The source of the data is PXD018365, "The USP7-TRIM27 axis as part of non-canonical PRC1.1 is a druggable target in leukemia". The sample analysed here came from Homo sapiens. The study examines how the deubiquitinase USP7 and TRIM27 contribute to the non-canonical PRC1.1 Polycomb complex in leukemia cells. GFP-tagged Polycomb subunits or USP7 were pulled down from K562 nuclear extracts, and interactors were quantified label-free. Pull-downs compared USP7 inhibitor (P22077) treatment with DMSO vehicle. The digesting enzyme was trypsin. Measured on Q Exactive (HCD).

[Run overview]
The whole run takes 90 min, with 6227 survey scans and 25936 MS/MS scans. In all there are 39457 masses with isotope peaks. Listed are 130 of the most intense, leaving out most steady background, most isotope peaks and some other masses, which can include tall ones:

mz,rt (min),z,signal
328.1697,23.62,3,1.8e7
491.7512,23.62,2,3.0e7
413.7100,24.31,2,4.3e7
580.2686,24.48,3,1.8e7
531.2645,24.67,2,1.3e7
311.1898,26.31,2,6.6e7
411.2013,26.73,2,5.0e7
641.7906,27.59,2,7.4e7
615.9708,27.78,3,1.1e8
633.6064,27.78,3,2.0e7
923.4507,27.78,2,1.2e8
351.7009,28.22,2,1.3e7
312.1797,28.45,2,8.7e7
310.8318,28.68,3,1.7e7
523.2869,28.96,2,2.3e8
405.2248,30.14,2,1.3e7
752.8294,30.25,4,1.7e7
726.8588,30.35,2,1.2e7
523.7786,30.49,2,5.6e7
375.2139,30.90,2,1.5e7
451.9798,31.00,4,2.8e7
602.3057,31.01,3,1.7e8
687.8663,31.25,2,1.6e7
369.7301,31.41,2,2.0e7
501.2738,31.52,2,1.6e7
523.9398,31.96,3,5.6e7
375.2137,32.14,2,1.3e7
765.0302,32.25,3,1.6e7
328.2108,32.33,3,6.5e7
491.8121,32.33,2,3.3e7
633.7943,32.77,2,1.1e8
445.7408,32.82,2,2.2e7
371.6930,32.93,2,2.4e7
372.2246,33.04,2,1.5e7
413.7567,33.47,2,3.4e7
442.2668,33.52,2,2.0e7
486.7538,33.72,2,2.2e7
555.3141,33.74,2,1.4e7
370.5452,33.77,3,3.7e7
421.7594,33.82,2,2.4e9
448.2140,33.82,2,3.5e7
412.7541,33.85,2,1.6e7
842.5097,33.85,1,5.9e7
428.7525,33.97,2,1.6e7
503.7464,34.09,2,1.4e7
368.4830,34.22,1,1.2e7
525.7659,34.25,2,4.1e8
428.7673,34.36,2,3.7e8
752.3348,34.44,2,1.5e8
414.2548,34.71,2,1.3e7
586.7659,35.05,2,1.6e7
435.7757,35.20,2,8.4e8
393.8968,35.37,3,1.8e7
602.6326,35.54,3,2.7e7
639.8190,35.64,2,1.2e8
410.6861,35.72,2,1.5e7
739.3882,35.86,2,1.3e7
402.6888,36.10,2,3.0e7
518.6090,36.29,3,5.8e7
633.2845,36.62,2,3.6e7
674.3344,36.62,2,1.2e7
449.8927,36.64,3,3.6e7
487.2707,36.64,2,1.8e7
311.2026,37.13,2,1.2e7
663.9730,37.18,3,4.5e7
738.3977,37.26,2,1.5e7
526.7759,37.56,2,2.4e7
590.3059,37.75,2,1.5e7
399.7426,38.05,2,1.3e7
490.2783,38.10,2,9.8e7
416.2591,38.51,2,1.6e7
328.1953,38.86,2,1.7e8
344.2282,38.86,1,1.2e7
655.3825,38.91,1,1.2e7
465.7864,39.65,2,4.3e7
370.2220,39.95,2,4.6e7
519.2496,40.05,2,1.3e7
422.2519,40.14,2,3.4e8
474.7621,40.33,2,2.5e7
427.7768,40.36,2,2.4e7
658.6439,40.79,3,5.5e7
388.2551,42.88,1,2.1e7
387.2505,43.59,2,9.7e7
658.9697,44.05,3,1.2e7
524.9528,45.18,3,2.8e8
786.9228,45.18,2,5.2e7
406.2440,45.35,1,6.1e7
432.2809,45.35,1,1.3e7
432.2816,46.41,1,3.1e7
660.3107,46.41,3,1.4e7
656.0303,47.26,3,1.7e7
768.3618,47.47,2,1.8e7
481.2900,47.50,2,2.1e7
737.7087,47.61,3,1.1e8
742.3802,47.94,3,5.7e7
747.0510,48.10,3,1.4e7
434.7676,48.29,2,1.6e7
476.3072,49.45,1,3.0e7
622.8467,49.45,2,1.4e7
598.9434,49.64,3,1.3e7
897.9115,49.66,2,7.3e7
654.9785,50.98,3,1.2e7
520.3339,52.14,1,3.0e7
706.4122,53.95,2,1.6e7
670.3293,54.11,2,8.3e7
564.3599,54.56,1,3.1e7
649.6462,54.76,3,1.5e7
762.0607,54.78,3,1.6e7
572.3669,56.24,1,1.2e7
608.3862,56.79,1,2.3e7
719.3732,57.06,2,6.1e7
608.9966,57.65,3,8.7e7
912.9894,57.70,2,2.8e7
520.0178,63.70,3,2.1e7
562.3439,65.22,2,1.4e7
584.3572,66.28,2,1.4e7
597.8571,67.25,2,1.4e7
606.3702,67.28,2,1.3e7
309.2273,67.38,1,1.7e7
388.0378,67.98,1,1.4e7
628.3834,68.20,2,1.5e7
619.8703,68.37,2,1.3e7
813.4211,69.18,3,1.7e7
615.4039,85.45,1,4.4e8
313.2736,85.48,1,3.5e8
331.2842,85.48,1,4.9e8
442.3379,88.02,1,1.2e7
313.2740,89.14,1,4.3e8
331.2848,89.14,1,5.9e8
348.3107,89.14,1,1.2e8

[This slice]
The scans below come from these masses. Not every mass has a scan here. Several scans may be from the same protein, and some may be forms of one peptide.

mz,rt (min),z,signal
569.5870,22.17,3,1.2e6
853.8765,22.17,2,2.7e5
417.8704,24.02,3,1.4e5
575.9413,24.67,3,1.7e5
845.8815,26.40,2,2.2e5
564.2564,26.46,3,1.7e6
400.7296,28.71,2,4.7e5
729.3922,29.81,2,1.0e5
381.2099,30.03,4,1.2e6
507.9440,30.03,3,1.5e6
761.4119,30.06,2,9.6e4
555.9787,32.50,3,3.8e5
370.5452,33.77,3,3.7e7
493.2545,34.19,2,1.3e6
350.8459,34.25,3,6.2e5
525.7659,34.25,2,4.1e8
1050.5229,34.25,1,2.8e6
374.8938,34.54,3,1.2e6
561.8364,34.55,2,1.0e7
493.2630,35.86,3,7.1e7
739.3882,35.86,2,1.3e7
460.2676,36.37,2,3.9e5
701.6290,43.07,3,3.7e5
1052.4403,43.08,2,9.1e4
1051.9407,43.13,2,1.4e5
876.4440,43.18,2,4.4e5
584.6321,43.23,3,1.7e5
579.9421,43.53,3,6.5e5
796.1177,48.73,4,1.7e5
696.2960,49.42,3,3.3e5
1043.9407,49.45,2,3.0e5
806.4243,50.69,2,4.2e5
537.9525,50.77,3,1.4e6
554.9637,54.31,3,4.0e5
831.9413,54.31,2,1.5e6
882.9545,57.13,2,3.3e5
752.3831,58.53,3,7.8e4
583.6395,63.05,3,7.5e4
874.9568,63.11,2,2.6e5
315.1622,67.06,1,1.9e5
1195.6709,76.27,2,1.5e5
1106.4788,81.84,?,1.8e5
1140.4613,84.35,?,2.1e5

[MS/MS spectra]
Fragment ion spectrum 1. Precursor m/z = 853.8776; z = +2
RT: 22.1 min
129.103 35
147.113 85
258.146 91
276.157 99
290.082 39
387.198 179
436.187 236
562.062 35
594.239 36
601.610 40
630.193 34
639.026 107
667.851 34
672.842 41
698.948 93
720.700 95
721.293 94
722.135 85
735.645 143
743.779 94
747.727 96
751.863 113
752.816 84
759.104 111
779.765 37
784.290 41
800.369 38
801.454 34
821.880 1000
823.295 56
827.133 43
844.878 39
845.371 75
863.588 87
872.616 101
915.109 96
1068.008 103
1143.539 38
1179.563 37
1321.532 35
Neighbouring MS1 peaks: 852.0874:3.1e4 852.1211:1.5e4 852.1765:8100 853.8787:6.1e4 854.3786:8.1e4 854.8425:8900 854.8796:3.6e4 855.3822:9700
Plausible peptides:
- TERPSGPGGEM[Oxidation]GVC[Carbamidomethyl]EK - very likely
From: Zinc finger protein RFP (TRIM27, P14373)
Explained peaks:
y1: 147.113
y2: 276.157
y3: 436.187
b3: 387.198
y1-H2O: 129.103
y2-H2O: 258.146
y6-H2O: 721.293
precursor-CH4SO 2+: 821.880
precursor-H2O 2+: 844.878
precursor-NH3 2+: 845.371

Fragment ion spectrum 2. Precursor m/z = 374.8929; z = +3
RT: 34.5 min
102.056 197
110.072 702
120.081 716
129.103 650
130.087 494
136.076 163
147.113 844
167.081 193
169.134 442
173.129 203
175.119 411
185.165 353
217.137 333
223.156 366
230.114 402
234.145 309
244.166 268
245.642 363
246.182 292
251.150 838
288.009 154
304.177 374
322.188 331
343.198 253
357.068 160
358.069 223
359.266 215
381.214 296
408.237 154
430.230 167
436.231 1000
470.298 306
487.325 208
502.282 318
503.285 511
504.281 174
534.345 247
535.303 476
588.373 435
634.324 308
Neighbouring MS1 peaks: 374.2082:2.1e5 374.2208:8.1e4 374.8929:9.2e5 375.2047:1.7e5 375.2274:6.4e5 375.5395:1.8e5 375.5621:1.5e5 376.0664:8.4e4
Plausible peptides:
- HLANVTQLVK - near certain
From: Zinc finger protein RFP (TRIM27, P14373)
Explained peaks:
y1: 147.113
y2: 246.182
y3: 359.266
y4: 487.325
y4 2+: 244.166
y5: 588.373
b2: 251.150
b3: 322.188
b4: 436.231
b5: 535.303
y1-H2O: 129.103
y1-NH3: 130.087
y4-NH3: 470.298
b3-H2O: 304.177
a2: 223.156
a4: 408.237
internal-TQ: 230.114
internal-TQL: 343.198
immonium H: 110.072

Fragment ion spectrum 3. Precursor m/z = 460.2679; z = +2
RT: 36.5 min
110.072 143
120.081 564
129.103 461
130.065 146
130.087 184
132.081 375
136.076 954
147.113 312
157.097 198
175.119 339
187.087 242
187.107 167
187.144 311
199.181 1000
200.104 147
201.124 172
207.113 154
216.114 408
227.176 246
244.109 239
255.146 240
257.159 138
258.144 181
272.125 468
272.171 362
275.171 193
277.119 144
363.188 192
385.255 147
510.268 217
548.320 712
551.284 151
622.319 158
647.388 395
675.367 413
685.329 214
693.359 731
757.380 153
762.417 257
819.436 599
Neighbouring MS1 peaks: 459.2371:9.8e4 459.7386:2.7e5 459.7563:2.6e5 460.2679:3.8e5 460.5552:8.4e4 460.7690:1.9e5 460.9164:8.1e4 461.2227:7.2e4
Plausible peptides:
- LIAAFEQK - near certain
From: Chromobox protein homolog 6 (CBX6, O95503)
Explained peaks:
y1: 147.113
y2: 275.171
y4: 551.284
y5: 622.319
y6: 693.359
b2: 227.176
y1-H2O: 129.103
y1-NH3: 130.087
y2-H2O: 257.159
y2-NH3: 258.144
a2: 199.181
immonium F: 120.081

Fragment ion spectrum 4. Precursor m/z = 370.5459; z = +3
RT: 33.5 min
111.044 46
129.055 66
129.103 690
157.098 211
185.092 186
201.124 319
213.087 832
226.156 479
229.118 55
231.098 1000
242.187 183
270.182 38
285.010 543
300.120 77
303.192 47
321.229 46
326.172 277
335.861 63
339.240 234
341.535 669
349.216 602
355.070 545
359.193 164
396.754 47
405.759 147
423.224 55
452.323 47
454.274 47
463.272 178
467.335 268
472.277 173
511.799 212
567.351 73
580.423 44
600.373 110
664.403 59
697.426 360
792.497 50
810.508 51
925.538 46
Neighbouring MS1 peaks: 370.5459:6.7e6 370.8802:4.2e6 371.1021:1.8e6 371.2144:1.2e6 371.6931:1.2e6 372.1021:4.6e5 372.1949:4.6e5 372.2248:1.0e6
Plausible peptides:
- SPLLQEPTPK - toss-up
From: Zinc finger protein 174 (ZNF174, Q15697), if the peptide is right
Explained peaks:
y8: 925.538
y8 2+: 463.272
y9 2+: 511.799
y9 3+: 341.535
b2: 185.092
y1-H2O: 129.103
y2-H2O: 226.156
y8-H2O 2+: 454.274
a2: 157.098
a3: 270.182

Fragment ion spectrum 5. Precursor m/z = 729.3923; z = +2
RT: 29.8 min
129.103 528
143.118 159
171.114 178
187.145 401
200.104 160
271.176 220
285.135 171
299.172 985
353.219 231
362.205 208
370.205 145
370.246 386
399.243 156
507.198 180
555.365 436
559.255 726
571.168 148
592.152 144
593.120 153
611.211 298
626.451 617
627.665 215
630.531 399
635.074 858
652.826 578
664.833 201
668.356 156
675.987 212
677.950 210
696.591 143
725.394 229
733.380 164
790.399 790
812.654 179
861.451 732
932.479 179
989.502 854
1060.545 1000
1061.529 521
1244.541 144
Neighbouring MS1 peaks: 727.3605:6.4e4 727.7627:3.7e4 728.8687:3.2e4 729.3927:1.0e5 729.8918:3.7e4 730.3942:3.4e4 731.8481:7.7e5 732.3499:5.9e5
Plausible peptides:
- VAAGVAGAAGGGGSIGASK - near certain
From: Chromobox protein homolog 6 (CBX6, O95503)
Explained peaks:
y4: 362.205
y9: 733.380
y10: 790.399
y11: 861.451
y12: 932.479
y13: 989.502
y14: 1060.545
b2: 171.114
b4: 299.172
b10: 725.394
y1-H2O: 129.103
a2: 143.118
a4: 271.176
internal-AAG: 200.104

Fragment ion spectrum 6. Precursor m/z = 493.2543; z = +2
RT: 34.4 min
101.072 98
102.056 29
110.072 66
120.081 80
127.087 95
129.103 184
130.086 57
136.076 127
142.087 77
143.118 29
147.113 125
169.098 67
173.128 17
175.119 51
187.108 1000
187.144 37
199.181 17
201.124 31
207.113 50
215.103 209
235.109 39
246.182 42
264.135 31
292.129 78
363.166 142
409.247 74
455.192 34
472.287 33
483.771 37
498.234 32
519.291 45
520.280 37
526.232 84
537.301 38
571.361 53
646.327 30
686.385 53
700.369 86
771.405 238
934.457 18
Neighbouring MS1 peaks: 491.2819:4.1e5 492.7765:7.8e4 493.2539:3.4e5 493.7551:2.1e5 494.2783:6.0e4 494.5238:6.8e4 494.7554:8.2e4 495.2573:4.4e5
Plausible peptides:
- DVAYQYVK - near certain
From: Single-stranded DNA-binding protein, mitochondrial (SSBP1, Q04837)
Explained peaks:
y1: 147.113
y2: 246.182
y3: 409.247
y4: 537.301
y5: 700.369
y6: 771.405
b2: 215.103
y1-H2O: 129.103
y1-NH3: 130.086
y4-H2O: 519.291
y4-NH3: 520.280
a2: 187.108
internal-AY-CO: 207.113
internal-AY: 235.109
internal-YQ-CO: 264.135
internal-YQ: 292.129
internal-AYQ: 363.166
internal-YQY: 455.192
internal-AYQY: 526.232
immonium Q: 101.072
immonium Y: 136.076

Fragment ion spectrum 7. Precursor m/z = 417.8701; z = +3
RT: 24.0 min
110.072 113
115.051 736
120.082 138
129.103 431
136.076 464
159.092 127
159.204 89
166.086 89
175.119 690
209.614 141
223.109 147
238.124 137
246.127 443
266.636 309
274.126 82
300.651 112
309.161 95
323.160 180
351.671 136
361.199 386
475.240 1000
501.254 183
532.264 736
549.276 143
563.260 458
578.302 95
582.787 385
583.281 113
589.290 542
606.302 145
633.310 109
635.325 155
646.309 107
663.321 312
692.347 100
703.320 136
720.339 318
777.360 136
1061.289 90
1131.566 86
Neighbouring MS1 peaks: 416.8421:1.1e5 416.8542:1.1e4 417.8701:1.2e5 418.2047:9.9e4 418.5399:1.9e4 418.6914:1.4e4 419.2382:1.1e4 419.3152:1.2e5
Plausible peptides: none found

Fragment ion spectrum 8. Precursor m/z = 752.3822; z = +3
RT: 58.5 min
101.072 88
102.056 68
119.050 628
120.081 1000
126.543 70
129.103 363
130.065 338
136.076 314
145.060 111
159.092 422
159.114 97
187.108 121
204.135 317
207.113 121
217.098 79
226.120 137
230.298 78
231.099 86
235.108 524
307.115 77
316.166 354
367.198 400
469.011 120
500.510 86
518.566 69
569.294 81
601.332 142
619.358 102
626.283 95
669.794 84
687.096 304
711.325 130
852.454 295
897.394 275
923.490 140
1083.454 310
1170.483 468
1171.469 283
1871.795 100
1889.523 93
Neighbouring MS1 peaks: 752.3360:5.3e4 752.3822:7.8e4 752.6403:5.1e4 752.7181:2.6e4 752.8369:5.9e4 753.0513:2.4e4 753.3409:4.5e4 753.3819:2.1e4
Plausible peptides:
- KGGVTSAPQN[Deamidated]GFWAVSLWYGK selected as M+1 - likely
From: Zinc finger protein RFP (TRIM27, P14373), if the peptide is right
Explained peaks:
y2: 204.135
y3: 367.198
y7: 852.454
y8: 923.490
b7: 601.332
y1-H2O: 129.103
y2-NH3: 187.108
b3-NH3: 226.120
immonium Q: 101.072
immonium F: 120.081
immonium Y: 136.076
immonium W: 159.092

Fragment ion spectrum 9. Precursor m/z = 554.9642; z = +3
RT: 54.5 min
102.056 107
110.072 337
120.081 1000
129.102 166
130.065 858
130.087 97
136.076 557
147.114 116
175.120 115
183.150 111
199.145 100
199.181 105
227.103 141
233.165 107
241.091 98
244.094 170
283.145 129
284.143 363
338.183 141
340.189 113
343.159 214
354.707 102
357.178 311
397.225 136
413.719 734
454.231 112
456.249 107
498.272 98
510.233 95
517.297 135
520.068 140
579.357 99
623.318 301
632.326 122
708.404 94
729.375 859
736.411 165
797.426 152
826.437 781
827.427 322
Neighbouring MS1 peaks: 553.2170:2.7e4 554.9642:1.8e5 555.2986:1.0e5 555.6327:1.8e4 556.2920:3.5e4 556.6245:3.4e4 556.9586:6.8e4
Plausible peptides:
- IPEPWITPPDLQEK - near certain
From: Zinc finger protein RFP (TRIM27, P14373)
Explained peaks:
y1: 147.114
y4: 517.297
y5: 632.326
y6: 729.375
y7: 826.437
y7 2+: 413.719
b3: 340.189
b5: 623.318
b6: 736.411
y1-H2O: 129.102
y1-NH3: 130.087
a2: 183.150
a6: 708.404
internal-DLQ: 357.178
internal-PWI: 397.225
internal-PDLQ: 454.231
internal-PWIT: 498.272
internal-PEPW: 510.233
immonium E: 102.056

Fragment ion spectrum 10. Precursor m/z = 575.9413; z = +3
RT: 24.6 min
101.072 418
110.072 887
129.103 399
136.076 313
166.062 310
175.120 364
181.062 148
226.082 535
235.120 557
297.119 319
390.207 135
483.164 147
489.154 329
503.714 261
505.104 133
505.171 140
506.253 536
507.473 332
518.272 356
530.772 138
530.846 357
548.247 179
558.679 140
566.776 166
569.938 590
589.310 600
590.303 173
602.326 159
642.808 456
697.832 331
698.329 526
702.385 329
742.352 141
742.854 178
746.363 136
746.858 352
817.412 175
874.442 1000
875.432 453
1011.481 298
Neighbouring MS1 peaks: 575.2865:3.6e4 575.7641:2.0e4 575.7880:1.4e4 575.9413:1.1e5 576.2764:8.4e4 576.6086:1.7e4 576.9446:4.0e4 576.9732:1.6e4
Plausible peptides:
- QNAQC[Carbamidomethyl]LHGDIAQSQR - near certain
From: ATP-dependent RNA helicase DDX50 (DDX50, Q9BQ39)
Explained peaks:
y1: 175.120
y3: 390.207
y4: 518.272
y5: 589.310
y6: 702.385
y7: 817.412
y8: 874.442
y9: 1011.481
y9 2+: 506.253
y11 2+: 642.808
y13 2+: 742.352
y12-H2O 2+: 697.832
y12-NH3 2+: 698.329
b2-NH3: 226.082
b3-NH3: 297.119
b9-H2O 2+: 503.714
a1: 101.072
precursor-H2O 3+: 569.938
immonium H: 110.072
y13 2+ M+1: 742.854

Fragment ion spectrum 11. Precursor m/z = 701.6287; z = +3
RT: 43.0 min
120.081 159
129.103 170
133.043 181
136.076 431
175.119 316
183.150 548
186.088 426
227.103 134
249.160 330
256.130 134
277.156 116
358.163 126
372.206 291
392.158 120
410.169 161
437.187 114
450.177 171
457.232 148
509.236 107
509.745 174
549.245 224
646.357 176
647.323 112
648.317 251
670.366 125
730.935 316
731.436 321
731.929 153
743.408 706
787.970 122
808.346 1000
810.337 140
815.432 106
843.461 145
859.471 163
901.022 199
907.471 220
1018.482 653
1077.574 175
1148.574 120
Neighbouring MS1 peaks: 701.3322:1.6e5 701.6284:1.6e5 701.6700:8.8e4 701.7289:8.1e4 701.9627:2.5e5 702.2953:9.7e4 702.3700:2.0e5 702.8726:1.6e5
Plausible peptides:
- LYC[Carbamidomethyl]EEDQM[Oxidation]PIC[Carbamidomethyl]VVC[Carbamidomethyl]DR - near certain
From: Zinc finger protein RFP (TRIM27, P14373)
Explained peaks:
y1: 175.119
y3: 450.177
y4: 549.245
y5: 648.317
y6: 808.346
y8: 1018.482
y8 2+: 509.745
b2: 277.156
b3: 437.187
a2: 249.160
immonium C(cam): 133.043
immonium Y: 136.076

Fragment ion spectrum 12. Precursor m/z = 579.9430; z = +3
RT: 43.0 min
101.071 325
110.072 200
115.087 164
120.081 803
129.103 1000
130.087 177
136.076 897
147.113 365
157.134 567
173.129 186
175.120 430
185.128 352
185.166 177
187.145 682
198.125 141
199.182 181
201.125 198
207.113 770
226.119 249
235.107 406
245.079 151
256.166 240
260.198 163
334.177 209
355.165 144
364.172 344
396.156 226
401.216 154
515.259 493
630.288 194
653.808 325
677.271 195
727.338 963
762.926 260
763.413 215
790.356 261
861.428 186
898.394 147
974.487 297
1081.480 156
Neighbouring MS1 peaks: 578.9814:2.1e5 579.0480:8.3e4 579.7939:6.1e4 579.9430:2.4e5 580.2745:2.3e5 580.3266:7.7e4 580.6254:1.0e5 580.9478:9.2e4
Plausible peptides:
- YSYLQQDLPDNPER - very likely
From: Zinc finger protein RFP (TRIM27, P14373)
Explained peaks:
y1: 175.120
y3: 401.216
y4: 515.259
y5: 630.288
y6: 727.338
y6 2+: 364.172
b7: 898.394
y6-H2O 2+: 355.165
b3-H2O: 396.156
immonium Q: 101.071
immonium Y: 136.076

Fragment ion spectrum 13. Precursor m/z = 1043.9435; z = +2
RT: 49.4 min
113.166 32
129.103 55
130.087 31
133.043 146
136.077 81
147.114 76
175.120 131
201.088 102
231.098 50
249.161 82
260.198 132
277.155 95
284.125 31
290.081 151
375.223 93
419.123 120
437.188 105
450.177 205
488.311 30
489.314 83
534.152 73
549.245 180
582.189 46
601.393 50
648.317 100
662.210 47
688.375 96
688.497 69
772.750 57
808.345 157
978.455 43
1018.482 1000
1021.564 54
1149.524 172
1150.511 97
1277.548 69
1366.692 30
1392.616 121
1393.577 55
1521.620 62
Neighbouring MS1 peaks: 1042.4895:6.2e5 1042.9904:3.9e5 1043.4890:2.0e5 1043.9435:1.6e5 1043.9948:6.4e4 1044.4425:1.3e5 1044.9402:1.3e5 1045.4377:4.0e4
Against scan 11, this peptide measures about 15.99 Da lighter. Recurring here: scan 11's b2, b3, y1, y3, y4, y5, y6 and y8.
Plausible peptides:
- LYC[Carbamidomethyl]EEDQMPIC[Carbamidomethyl]VVC[Carbamidomethyl]DR - near certain
From: Zinc finger protein RFP (TRIM27, P14373)
Explained peaks:
y1: 175.120
y3: 450.177
y4: 549.245
y5: 648.317
y6: 808.345
y8: 1018.482
y9: 1149.524
y11: 1392.616
b2: 277.155
b3: 437.188
a2: 249.161
internal-C[Carbamidomethyl]E: 290.081
internal-C[Carbamidomethyl]EE: 419.123
internal-C[Carbamidomethyl]EED: 534.152
internal-YC[Carbamidomethyl]EE: 582.189
immonium C(cam): 133.043
immonium Y: 136.077

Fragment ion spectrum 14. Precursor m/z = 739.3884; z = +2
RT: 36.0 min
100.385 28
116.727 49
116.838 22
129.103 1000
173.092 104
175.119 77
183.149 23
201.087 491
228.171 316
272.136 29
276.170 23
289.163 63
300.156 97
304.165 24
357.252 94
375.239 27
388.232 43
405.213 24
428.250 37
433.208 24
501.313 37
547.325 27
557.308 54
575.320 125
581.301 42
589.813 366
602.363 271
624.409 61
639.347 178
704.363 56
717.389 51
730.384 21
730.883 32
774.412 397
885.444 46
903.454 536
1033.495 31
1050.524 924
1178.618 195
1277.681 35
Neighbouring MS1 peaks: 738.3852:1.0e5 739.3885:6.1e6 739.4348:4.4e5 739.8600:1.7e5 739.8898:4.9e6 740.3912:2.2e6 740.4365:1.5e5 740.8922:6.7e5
Plausible peptides:
- AEVKFEGDTLVNR - near certain
From: Green fluorescent protein (GFP, P42212, Aequorea victoria)
Explained peaks:
y1: 175.119
y2: 289.163
y3: 388.232
y4: 501.313
y5: 602.363
y6: 717.389
y7: 774.412
y8: 903.454
y9: 1050.524
y10: 1178.618
y10 2+: 589.813
y11: 1277.681
y11 2+: 639.347
b2: 201.087
b3: 300.156
b4: 428.250
b5: 575.320
b6: 704.363
y2-NH3: 272.136
y8-H2O: 885.444
y9-NH3: 1033.495
y10-NH3 2+: 581.301
b5-H2O: 557.308
a2: 173.092
a5: 547.325
precursor-H2O 2+: 730.384
internal-VK: 228.171
internal-KF: 276.170
internal-VKF: 375.239
internal-KFE: 405.213
precursor-H2O 2+ M+1: 730.883

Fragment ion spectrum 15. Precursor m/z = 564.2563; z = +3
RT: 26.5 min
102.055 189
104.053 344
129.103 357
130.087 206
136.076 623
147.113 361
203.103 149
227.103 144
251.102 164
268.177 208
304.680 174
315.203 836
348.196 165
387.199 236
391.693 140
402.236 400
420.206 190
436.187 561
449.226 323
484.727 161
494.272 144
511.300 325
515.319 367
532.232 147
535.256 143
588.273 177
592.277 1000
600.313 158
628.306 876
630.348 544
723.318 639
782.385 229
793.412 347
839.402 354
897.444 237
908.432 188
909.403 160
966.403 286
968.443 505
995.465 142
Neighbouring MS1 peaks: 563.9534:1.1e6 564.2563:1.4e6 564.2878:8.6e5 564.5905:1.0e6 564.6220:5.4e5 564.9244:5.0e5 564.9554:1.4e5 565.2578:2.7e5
Against scan 1, this peptide measures about 15.99 Da lighter. Shared peaks include that scan's b3, y1 and y3.
Plausible peptides:
- TERPSGPGGEMGVC[Carbamidomethyl]EK - near certain
From: Zinc finger protein RFP (TRIM27, P14373)
Explained peaks:
y1: 147.113
y3: 436.187
y4: 535.256
y5: 592.277
y6: 723.318
y9: 966.403
y10 2+: 532.232
b3: 387.199
b6: 628.306
b8: 782.385
b8 2+: 391.693
b9: 839.402
b9 2+: 420.206
b10: 968.443
b10 2+: 484.727
y1-H2O: 129.103
y1-NH3: 130.087
a2: 203.103
a6: 600.313
immonium E: 102.055
immonium M: 104.053
Likely interfering peptide: KRPEPSSDYDLSPAK (3+), giving y3 315.203, y4 402.236, b4 511.300, y5 515.319, y6 630.348, y7 793.412, b8 897.444, y8 908.432, y9 995.465

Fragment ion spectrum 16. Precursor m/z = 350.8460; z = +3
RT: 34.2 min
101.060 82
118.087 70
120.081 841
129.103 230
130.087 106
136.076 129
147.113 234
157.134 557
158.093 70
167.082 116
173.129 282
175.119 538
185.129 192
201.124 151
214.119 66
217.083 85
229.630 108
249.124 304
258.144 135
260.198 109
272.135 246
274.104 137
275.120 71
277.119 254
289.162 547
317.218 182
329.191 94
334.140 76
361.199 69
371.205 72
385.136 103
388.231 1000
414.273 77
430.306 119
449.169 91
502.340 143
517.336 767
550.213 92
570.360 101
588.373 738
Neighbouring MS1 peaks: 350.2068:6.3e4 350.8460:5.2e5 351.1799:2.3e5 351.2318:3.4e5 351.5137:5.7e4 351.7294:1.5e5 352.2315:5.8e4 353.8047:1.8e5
Against scan 14, the neutral mass is about 427.25 Da lighter. The peaks in common include that scan's y1, y2 and y3. Moved by the same mass: that scan's b6 to 277.119 (b2 here).
Plausible peptides:
- FEGDTLVNR - near certain
From: Green fluorescent protein (GFP, P42212, Aequorea victoria)
Explained peaks:
y1: 175.119
y2: 289.162
y3: 388.231
b2: 277.119
b3: 334.140
b4: 449.169
b5: 550.213
y1-NH3: 158.093
y2-NH3: 272.135
y3-NH3: 371.205
a2: 249.124
internal-VN: 214.119
internal-DT: 217.083
internal-GDT: 274.104
immonium F: 120.081

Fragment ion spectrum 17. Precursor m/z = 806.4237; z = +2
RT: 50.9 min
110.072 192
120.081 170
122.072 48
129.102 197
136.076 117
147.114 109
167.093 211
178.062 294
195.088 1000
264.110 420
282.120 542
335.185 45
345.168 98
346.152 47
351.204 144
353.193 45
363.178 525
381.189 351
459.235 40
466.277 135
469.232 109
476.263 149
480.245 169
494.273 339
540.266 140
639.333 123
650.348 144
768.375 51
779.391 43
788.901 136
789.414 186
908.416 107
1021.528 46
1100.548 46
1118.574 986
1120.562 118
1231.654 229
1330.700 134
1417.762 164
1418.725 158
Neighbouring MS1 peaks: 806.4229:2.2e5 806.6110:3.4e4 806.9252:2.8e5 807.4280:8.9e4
Plausible peptides:
- GHSVLPLEEAVEGFK - near certain
From: Zinc finger protein RFP (TRIM27, P14373)
Explained peaks:
y1: 147.114
y3: 351.204
y4: 480.245
y6: 650.348
y7: 779.391
y9: 1021.528
y10: 1118.574
y11: 1231.654
y13: 1417.762
b2: 195.088
b3: 282.120
b4: 381.189
b5: 494.273
y1-H2O: 129.102
y10-H2O: 1100.548
b3-H2O: 264.110
b4-H2O: 363.178
b5-H2O: 476.263
a2: 167.093
a4: 353.193
a5: 466.277
internal-PLEE: 469.232
internal-PLEEA: 540.266
internal-PLEEAV: 639.333
immonium H: 110.072
immonium F: 120.081

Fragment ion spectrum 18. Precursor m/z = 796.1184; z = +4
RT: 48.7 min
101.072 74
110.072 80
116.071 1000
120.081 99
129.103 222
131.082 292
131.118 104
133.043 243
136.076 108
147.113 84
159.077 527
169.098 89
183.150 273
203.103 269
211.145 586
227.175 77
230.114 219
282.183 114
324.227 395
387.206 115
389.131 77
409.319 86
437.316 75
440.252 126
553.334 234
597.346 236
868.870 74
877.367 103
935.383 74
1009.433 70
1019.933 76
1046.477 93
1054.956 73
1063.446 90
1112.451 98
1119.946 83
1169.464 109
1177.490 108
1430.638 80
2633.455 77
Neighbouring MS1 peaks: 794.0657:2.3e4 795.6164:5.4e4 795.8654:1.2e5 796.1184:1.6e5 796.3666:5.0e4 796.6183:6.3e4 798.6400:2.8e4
Plausible peptides:
- SAAPLIIC[Carbamidomethyl]PMSGIDGFSGHVGNHGHSM[Oxidation]ETSP selected as M+2 - very likely
From: Zinc finger protein RFP (TRIM27, P14373)
Explained peaks:
y1: 116.071
y2: 203.103
y10: 1112.451
y11: 1169.464
y17 2+: 877.367
y20 2+: 1019.933
y21 2+: 1063.446
y23 2+: 1177.490
b2: 159.077
b3: 230.114
b5: 440.252
b6: 553.334
y17-NH3 2+: 868.870
y21-NH3 2+: 1054.956
a2: 131.082
internal-AP: 169.098
internal-PL-CO: 183.150
internal-PL: 211.145
internal-LI: 227.175
internal-APL: 282.183
internal-PLI: 324.227
internal-IIC[Carbamidomethyl]: 387.206
internal-C[Carbamidomethyl]PM: 389.131
internal-PLII: 437.316
internal-PLIIC[Carbamidomethyl]: 597.346
immonium H: 110.072
immonium F: 120.081
immonium C(cam): 133.043

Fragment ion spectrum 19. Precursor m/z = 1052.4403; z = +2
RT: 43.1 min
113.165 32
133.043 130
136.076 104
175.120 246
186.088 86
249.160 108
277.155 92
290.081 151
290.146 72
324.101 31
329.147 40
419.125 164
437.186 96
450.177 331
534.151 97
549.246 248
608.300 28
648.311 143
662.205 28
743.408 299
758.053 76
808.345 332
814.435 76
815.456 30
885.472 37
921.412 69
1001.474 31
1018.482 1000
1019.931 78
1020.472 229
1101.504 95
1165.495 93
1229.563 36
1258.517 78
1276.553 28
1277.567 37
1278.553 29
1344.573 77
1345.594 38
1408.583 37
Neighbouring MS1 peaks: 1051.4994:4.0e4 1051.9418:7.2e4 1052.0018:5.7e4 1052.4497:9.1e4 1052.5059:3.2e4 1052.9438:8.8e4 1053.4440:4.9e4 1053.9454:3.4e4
Plausible peptides:
- LYC[Carbamidomethyl]EEDQM[Oxidation]PIC[Carbamidomethyl]VVC[Carbamidomethyl]DR selected as M+1 - near certain
From: Zinc finger protein RFP (TRIM27, P14373)
Explained peaks:
y1: 175.120
y2: 290.146
y3: 450.177
y4: 549.246
y5: 648.311
y6: 808.345
y8: 1018.482
b2: 277.155
b3: 437.186
y10-NH3: 1276.553
a2: 249.160
precursor-CH4SO 2+: 1019.931
internal-C[Carbamidomethyl]E: 290.081
internal-YC[Carbamidomethyl]: 324.101
internal-C[Carbamidomethyl]EE: 419.125
internal-C[Carbamidomethyl]EED: 534.151
immonium C(cam): 133.043
immonium Y: 136.076
y10-NH3 M+1: 1277.567

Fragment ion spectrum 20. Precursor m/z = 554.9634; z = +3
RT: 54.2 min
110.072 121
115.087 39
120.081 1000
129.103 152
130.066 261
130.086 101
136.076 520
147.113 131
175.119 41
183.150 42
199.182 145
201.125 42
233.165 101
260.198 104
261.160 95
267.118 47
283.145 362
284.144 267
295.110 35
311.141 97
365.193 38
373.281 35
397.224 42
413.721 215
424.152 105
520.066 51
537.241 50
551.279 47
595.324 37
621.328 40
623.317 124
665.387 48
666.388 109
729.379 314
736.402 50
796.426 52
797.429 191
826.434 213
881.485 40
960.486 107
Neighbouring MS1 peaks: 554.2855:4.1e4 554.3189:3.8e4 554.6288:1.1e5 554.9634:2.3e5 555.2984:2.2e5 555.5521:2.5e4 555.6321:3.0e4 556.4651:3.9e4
The same precursor as scan 9 and at about the same time. Recurring here: that scan's b5, b6, y1, y6, y7 and y7 2+.
Plausible peptides:
- IPEPWITPPDLQEK - very likely
From: Zinc finger protein RFP (TRIM27, P14373)
Explained peaks:
y1: 147.113
y6: 729.379
y6 2+: 365.193
y7: 826.434
y7 2+: 413.721
b5: 623.317
b6: 736.402
y1-H2O: 129.103
y1-NH3: 130.086
a2: 183.150
a5: 595.324
internal-PWI: 397.224

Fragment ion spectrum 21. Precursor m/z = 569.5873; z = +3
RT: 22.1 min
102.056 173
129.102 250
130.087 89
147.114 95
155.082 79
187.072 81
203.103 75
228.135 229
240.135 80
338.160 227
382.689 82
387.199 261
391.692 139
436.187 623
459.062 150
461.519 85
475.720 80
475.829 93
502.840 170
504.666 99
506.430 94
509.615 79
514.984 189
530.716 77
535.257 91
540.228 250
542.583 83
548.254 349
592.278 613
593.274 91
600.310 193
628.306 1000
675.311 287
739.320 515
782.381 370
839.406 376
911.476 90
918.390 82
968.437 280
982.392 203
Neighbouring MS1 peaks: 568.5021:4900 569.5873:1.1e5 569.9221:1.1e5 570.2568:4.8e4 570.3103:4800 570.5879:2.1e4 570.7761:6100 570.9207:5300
Same neutral mass as scan 1, at another charge and at about the same time. The peaks in common include scan 1's b3, y1 and y3.
Plausible peptides:
- TERPSGPGGEM[Oxidation]GVC[Carbamidomethyl]EK - near certain
From: Zinc finger protein RFP (TRIM27, P14373)
Explained peaks:
y1: 147.114
y3: 436.187
y4: 535.257
y5: 592.278
y6: 739.320
y9: 982.392
y10 2+: 540.228
b3: 387.199
b6: 628.306
b8: 782.381
b8 2+: 391.692
b9: 839.406
b10: 968.437
y1-H2O: 129.102
y1-NH3: 130.087
y6-CH4SO: 675.311
b8-H2O 2+: 382.689
b10-H2O 2+: 475.720
a2: 203.103
a6: 600.310
precursor-CH4SO 3+: 548.254
internal-GP: 155.082
internal-GE: 187.072
immonium E: 102.056

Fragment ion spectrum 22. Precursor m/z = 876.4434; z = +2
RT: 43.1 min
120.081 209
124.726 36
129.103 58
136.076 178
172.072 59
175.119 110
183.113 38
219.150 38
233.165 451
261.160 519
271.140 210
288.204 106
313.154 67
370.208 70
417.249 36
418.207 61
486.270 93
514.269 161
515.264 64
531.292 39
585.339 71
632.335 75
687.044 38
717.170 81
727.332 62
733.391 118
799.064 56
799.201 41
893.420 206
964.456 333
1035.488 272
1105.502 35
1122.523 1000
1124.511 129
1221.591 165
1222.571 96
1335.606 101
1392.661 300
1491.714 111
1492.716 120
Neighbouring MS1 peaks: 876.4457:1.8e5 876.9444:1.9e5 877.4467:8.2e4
Plausible peptides:
- IFVGNVSAAC[Carbamidomethyl]TSQELR - near certain
From: RNA-binding protein 14 (RBM14, Q96PK6)
Explained peaks:
y1: 175.119
y2: 288.204
y5: 632.335
y6: 733.391
y7: 893.420
y8: 964.456
y9: 1035.488
y10: 1122.523
y11: 1221.591
y13: 1392.661
y14: 1491.714
b2: 261.160
b4: 417.249
b5: 531.292
y10-NH3: 1105.502
b5-NH3: 514.269
a2: 233.165
internal-GN: 172.072
internal-VGN: 271.140
internal-VGNV: 370.208
internal-FVGN: 418.207
immonium F: 120.081
y14 M+1: 1492.716

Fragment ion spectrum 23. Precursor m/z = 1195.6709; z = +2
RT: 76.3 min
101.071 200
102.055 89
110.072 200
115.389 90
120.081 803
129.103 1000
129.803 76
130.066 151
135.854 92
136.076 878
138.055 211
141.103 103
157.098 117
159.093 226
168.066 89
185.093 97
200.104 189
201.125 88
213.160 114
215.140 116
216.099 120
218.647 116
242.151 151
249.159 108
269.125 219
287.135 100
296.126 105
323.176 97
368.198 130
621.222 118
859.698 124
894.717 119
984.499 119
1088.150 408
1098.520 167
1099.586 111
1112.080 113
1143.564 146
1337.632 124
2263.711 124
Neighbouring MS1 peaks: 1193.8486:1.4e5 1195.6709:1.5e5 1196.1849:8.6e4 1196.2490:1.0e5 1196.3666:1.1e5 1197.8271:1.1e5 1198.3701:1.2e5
Plausible peptides: unknown

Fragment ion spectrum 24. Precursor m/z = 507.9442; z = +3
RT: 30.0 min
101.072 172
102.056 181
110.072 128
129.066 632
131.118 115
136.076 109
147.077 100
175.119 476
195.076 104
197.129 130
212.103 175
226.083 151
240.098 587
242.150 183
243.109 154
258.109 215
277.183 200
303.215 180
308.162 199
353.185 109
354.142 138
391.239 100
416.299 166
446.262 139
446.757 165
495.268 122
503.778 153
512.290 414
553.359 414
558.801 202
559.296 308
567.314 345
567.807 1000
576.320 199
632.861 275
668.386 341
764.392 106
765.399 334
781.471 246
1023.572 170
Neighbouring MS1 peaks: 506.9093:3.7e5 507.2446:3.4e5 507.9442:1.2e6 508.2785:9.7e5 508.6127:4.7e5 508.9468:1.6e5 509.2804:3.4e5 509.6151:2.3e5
Plausible peptides:
- EQIQNQLDHLKR - near certain
From: Zinc finger protein RFP (TRIM27, P14373)
Explained peaks:
y1: 175.119
y2: 303.215
y3: 416.299
y4: 553.359
y4 2+: 277.183
y5: 668.386
y6: 781.471
y6 2+: 391.239
y8: 1023.572
y8 2+: 512.290
y9 2+: 576.320
y10 2+: 632.861
b2: 258.109
y7-H2O 2+: 446.262
y7-NH3 2+: 446.757
y8-NH3 2+: 503.778
y9-H2O 2+: 567.314
y9-NH3 2+: 567.807
b2-H2O: 240.098
b3-H2O: 353.185
a1: 102.056
internal-QI: 242.150
internal-QN: 243.109
immonium Q: 101.072
immonium H: 110.072

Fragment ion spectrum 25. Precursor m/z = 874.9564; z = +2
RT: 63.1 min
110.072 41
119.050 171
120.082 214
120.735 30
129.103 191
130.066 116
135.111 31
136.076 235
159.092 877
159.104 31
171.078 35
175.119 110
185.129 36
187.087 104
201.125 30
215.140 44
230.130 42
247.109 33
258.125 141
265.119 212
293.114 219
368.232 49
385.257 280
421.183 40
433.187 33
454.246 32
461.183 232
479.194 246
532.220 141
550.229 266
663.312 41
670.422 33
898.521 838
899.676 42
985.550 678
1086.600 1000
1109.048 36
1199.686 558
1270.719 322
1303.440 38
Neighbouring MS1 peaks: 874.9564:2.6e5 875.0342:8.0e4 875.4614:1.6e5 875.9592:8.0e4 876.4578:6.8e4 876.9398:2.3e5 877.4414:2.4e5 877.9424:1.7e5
Plausible peptides:
- EYWALTSPMTALPLR - near certain
From: Zinc finger protein RFP (TRIM27, P14373)
Explained peaks:
y1: 175.119
y3: 385.257
y6: 670.422
y8: 898.521
y9: 985.550
y10: 1086.600
y11: 1199.686
y12: 1270.719
b2: 293.114
b3: 479.194
b4: 550.229
b5: 663.312
y3-NH3: 368.232
b3-H2O: 461.183
b4-H2O: 532.220
a2: 265.119
internal-AL: 185.129
internal-LT: 215.140
internal-WA-CO: 230.130
internal-WA: 258.125
immonium Y: 136.076
immonium W: 159.092

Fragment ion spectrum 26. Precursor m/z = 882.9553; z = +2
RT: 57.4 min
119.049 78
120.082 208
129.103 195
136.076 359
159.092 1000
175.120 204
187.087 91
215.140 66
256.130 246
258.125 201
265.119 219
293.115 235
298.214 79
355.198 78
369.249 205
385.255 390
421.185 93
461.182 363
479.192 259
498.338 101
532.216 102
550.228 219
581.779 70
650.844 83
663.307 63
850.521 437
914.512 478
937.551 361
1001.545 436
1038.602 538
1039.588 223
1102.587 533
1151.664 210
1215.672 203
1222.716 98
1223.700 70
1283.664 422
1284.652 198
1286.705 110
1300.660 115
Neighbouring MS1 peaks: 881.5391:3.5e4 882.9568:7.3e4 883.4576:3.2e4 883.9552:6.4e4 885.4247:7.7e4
Relative to scan 25, this peptide measures about 16.00 Da heavier. Recurring here: that scan's b2, b3, b4, b5, y1 and y3. Shifted by that mass: scan 25's y8 to 914.512, y9 to 1001.545, y10 to 1102.587, y11 to 1215.672, y12 to 1286.705.
Plausible peptides:
- EYWALTSPM[Oxidation]TALPLR - near certain
From: Zinc finger protein RFP (TRIM27, P14373)
Explained peaks:
y1: 175.120
y3: 385.255
y4: 498.338
y8: 914.512
y9: 1001.545
y10: 1102.587
y11: 1215.672
y12: 1286.705
b2: 293.115
b3: 479.192
b4: 550.228
b5: 663.307
y12-CH4SO: 1222.716
b3-H2O: 461.182
b4-H2O: 532.216
a2: 265.119
internal-LT: 215.140
internal-WA: 258.125
internal-YWA: 421.185
immonium Y: 136.076
immonium W: 159.092

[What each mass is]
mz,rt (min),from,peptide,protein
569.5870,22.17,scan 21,TERPSGPGGEM[Oxidation]GVC[Carbamidomethyl]EK,TRIM27
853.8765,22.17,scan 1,TERPSGPGGEM[Oxidation]GVC[Carbamidomethyl]EK,TRIM27
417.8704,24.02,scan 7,unknown,-
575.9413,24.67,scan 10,QNAQC[Carbamidomethyl]LHGDIAQSQR,DDX50
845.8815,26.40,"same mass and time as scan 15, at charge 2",TERPSGPGGEMGVC[Carbamidomethyl]EK,TRIM27
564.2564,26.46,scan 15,TERPSGPGGEMGVC[Carbamidomethyl]EK,TRIM27
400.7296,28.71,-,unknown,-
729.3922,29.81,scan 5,VAAGVAGAAGGGGSIGASK,CBX6
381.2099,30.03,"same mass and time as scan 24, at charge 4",EQIQNQLDHLKR,TRIM27
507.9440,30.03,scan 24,EQIQNQLDHLKR,TRIM27
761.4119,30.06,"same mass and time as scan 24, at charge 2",EQIQNQLDHLKR,TRIM27
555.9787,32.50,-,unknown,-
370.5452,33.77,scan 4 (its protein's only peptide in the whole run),SPLLQEPTPK (uncertain),"ZNF174, if the peptide is right (rests on one peptide)"
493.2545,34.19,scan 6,DVAYQYVK,SSBP1
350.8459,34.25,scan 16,FEGDTLVNR,GFP
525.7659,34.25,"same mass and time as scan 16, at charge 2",FEGDTLVNR,GFP
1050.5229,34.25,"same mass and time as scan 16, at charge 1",FEGDTLVNR,GFP
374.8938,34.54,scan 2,HLANVTQLVK,TRIM27
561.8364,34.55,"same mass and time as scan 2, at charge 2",HLANVTQLVK,TRIM27
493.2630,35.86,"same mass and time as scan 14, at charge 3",AEVKFEGDTLVNR,GFP
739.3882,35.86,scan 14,AEVKFEGDTLVNR,GFP
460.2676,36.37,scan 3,LIAAFEQK,CBX6
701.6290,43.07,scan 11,LYC[Carbamidomethyl]EEDQM[Oxidation]PIC[Carbamidomethyl]VVC[Carbamidomethyl]DR,TRIM27
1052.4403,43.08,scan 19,LYC[Carbamidomethyl]EEDQM[Oxidation]PIC[Carbamidomethyl]VVC[Carbamidomethyl]DR selected as M+1,TRIM27
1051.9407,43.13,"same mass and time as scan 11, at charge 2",LYC[Carbamidomethyl]EEDQM[Oxidation]PIC[Carbamidomethyl]VVC[Carbamidomethyl]DR,TRIM27
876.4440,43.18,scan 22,IFVGNVSAAC[Carbamidomethyl]TSQELR,RBM14
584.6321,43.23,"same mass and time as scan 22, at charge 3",IFVGNVSAAC[Carbamidomethyl]TSQELR,RBM14
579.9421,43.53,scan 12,YSYLQQDLPDNPER,TRIM27
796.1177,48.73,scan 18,SAAPLIIC[Carbamidomethyl]PMSGIDGFSGHVGNHGHSM[Oxidation]ETSP selected as M+2,TRIM27
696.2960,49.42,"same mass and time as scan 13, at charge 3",LYC[Carbamidomethyl]EEDQMPIC[Carbamidomethyl]VVC[Carbamidomethyl]DR,TRIM27
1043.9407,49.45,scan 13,LYC[Carbamidomethyl]EEDQMPIC[Carbamidomethyl]VVC[Carbamidomethyl]DR,TRIM27
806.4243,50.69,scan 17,GHSVLPLEEAVEGFK,TRIM27
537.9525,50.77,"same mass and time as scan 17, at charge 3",GHSVLPLEEAVEGFK,TRIM27
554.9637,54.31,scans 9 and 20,IPEPWITPPDLQEK,TRIM27
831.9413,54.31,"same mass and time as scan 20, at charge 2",IPEPWITPPDLQEK,TRIM27
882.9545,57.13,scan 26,EYWALTSPM[Oxidation]TALPLR,TRIM27
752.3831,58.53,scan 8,KGGVTSAPQN[Deamidated]GFWAVSLWYGK selected as M+1 (uncertain),"TRIM27, if the peptide is right"
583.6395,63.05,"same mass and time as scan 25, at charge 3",EYWALTSPMTALPLR,TRIM27
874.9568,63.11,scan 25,EYWALTSPMTALPLR,TRIM27
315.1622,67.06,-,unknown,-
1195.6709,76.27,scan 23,unknown,-
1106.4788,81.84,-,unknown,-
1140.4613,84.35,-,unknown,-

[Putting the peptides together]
- Scans 1, 2, 9, 11, 12, 13, 15, 17, 18, 19, 20, 21, 24, 25 and 26: 9 peptides of Zinc finger protein RFP (TRIM27, P14373). These scans cover residues 70-79, 83-98, 105-120, 126-152, 263-276, 340-353, 416-430 and 483-513 of its 513 residues. Scan 8 may belong here too.
- Scans 3 and 5: 2 peptides of Chromobox protein homolog 6 (CBX6, O95503). These scans cover residues 53-60 and 394-412 of its 412 residues.
- Scans 14 and 16: 2 peptides of Green fluorescent protein (GFP, P42212, Aequorea victoria). These scans cover residues 110-122 of its 238 residues.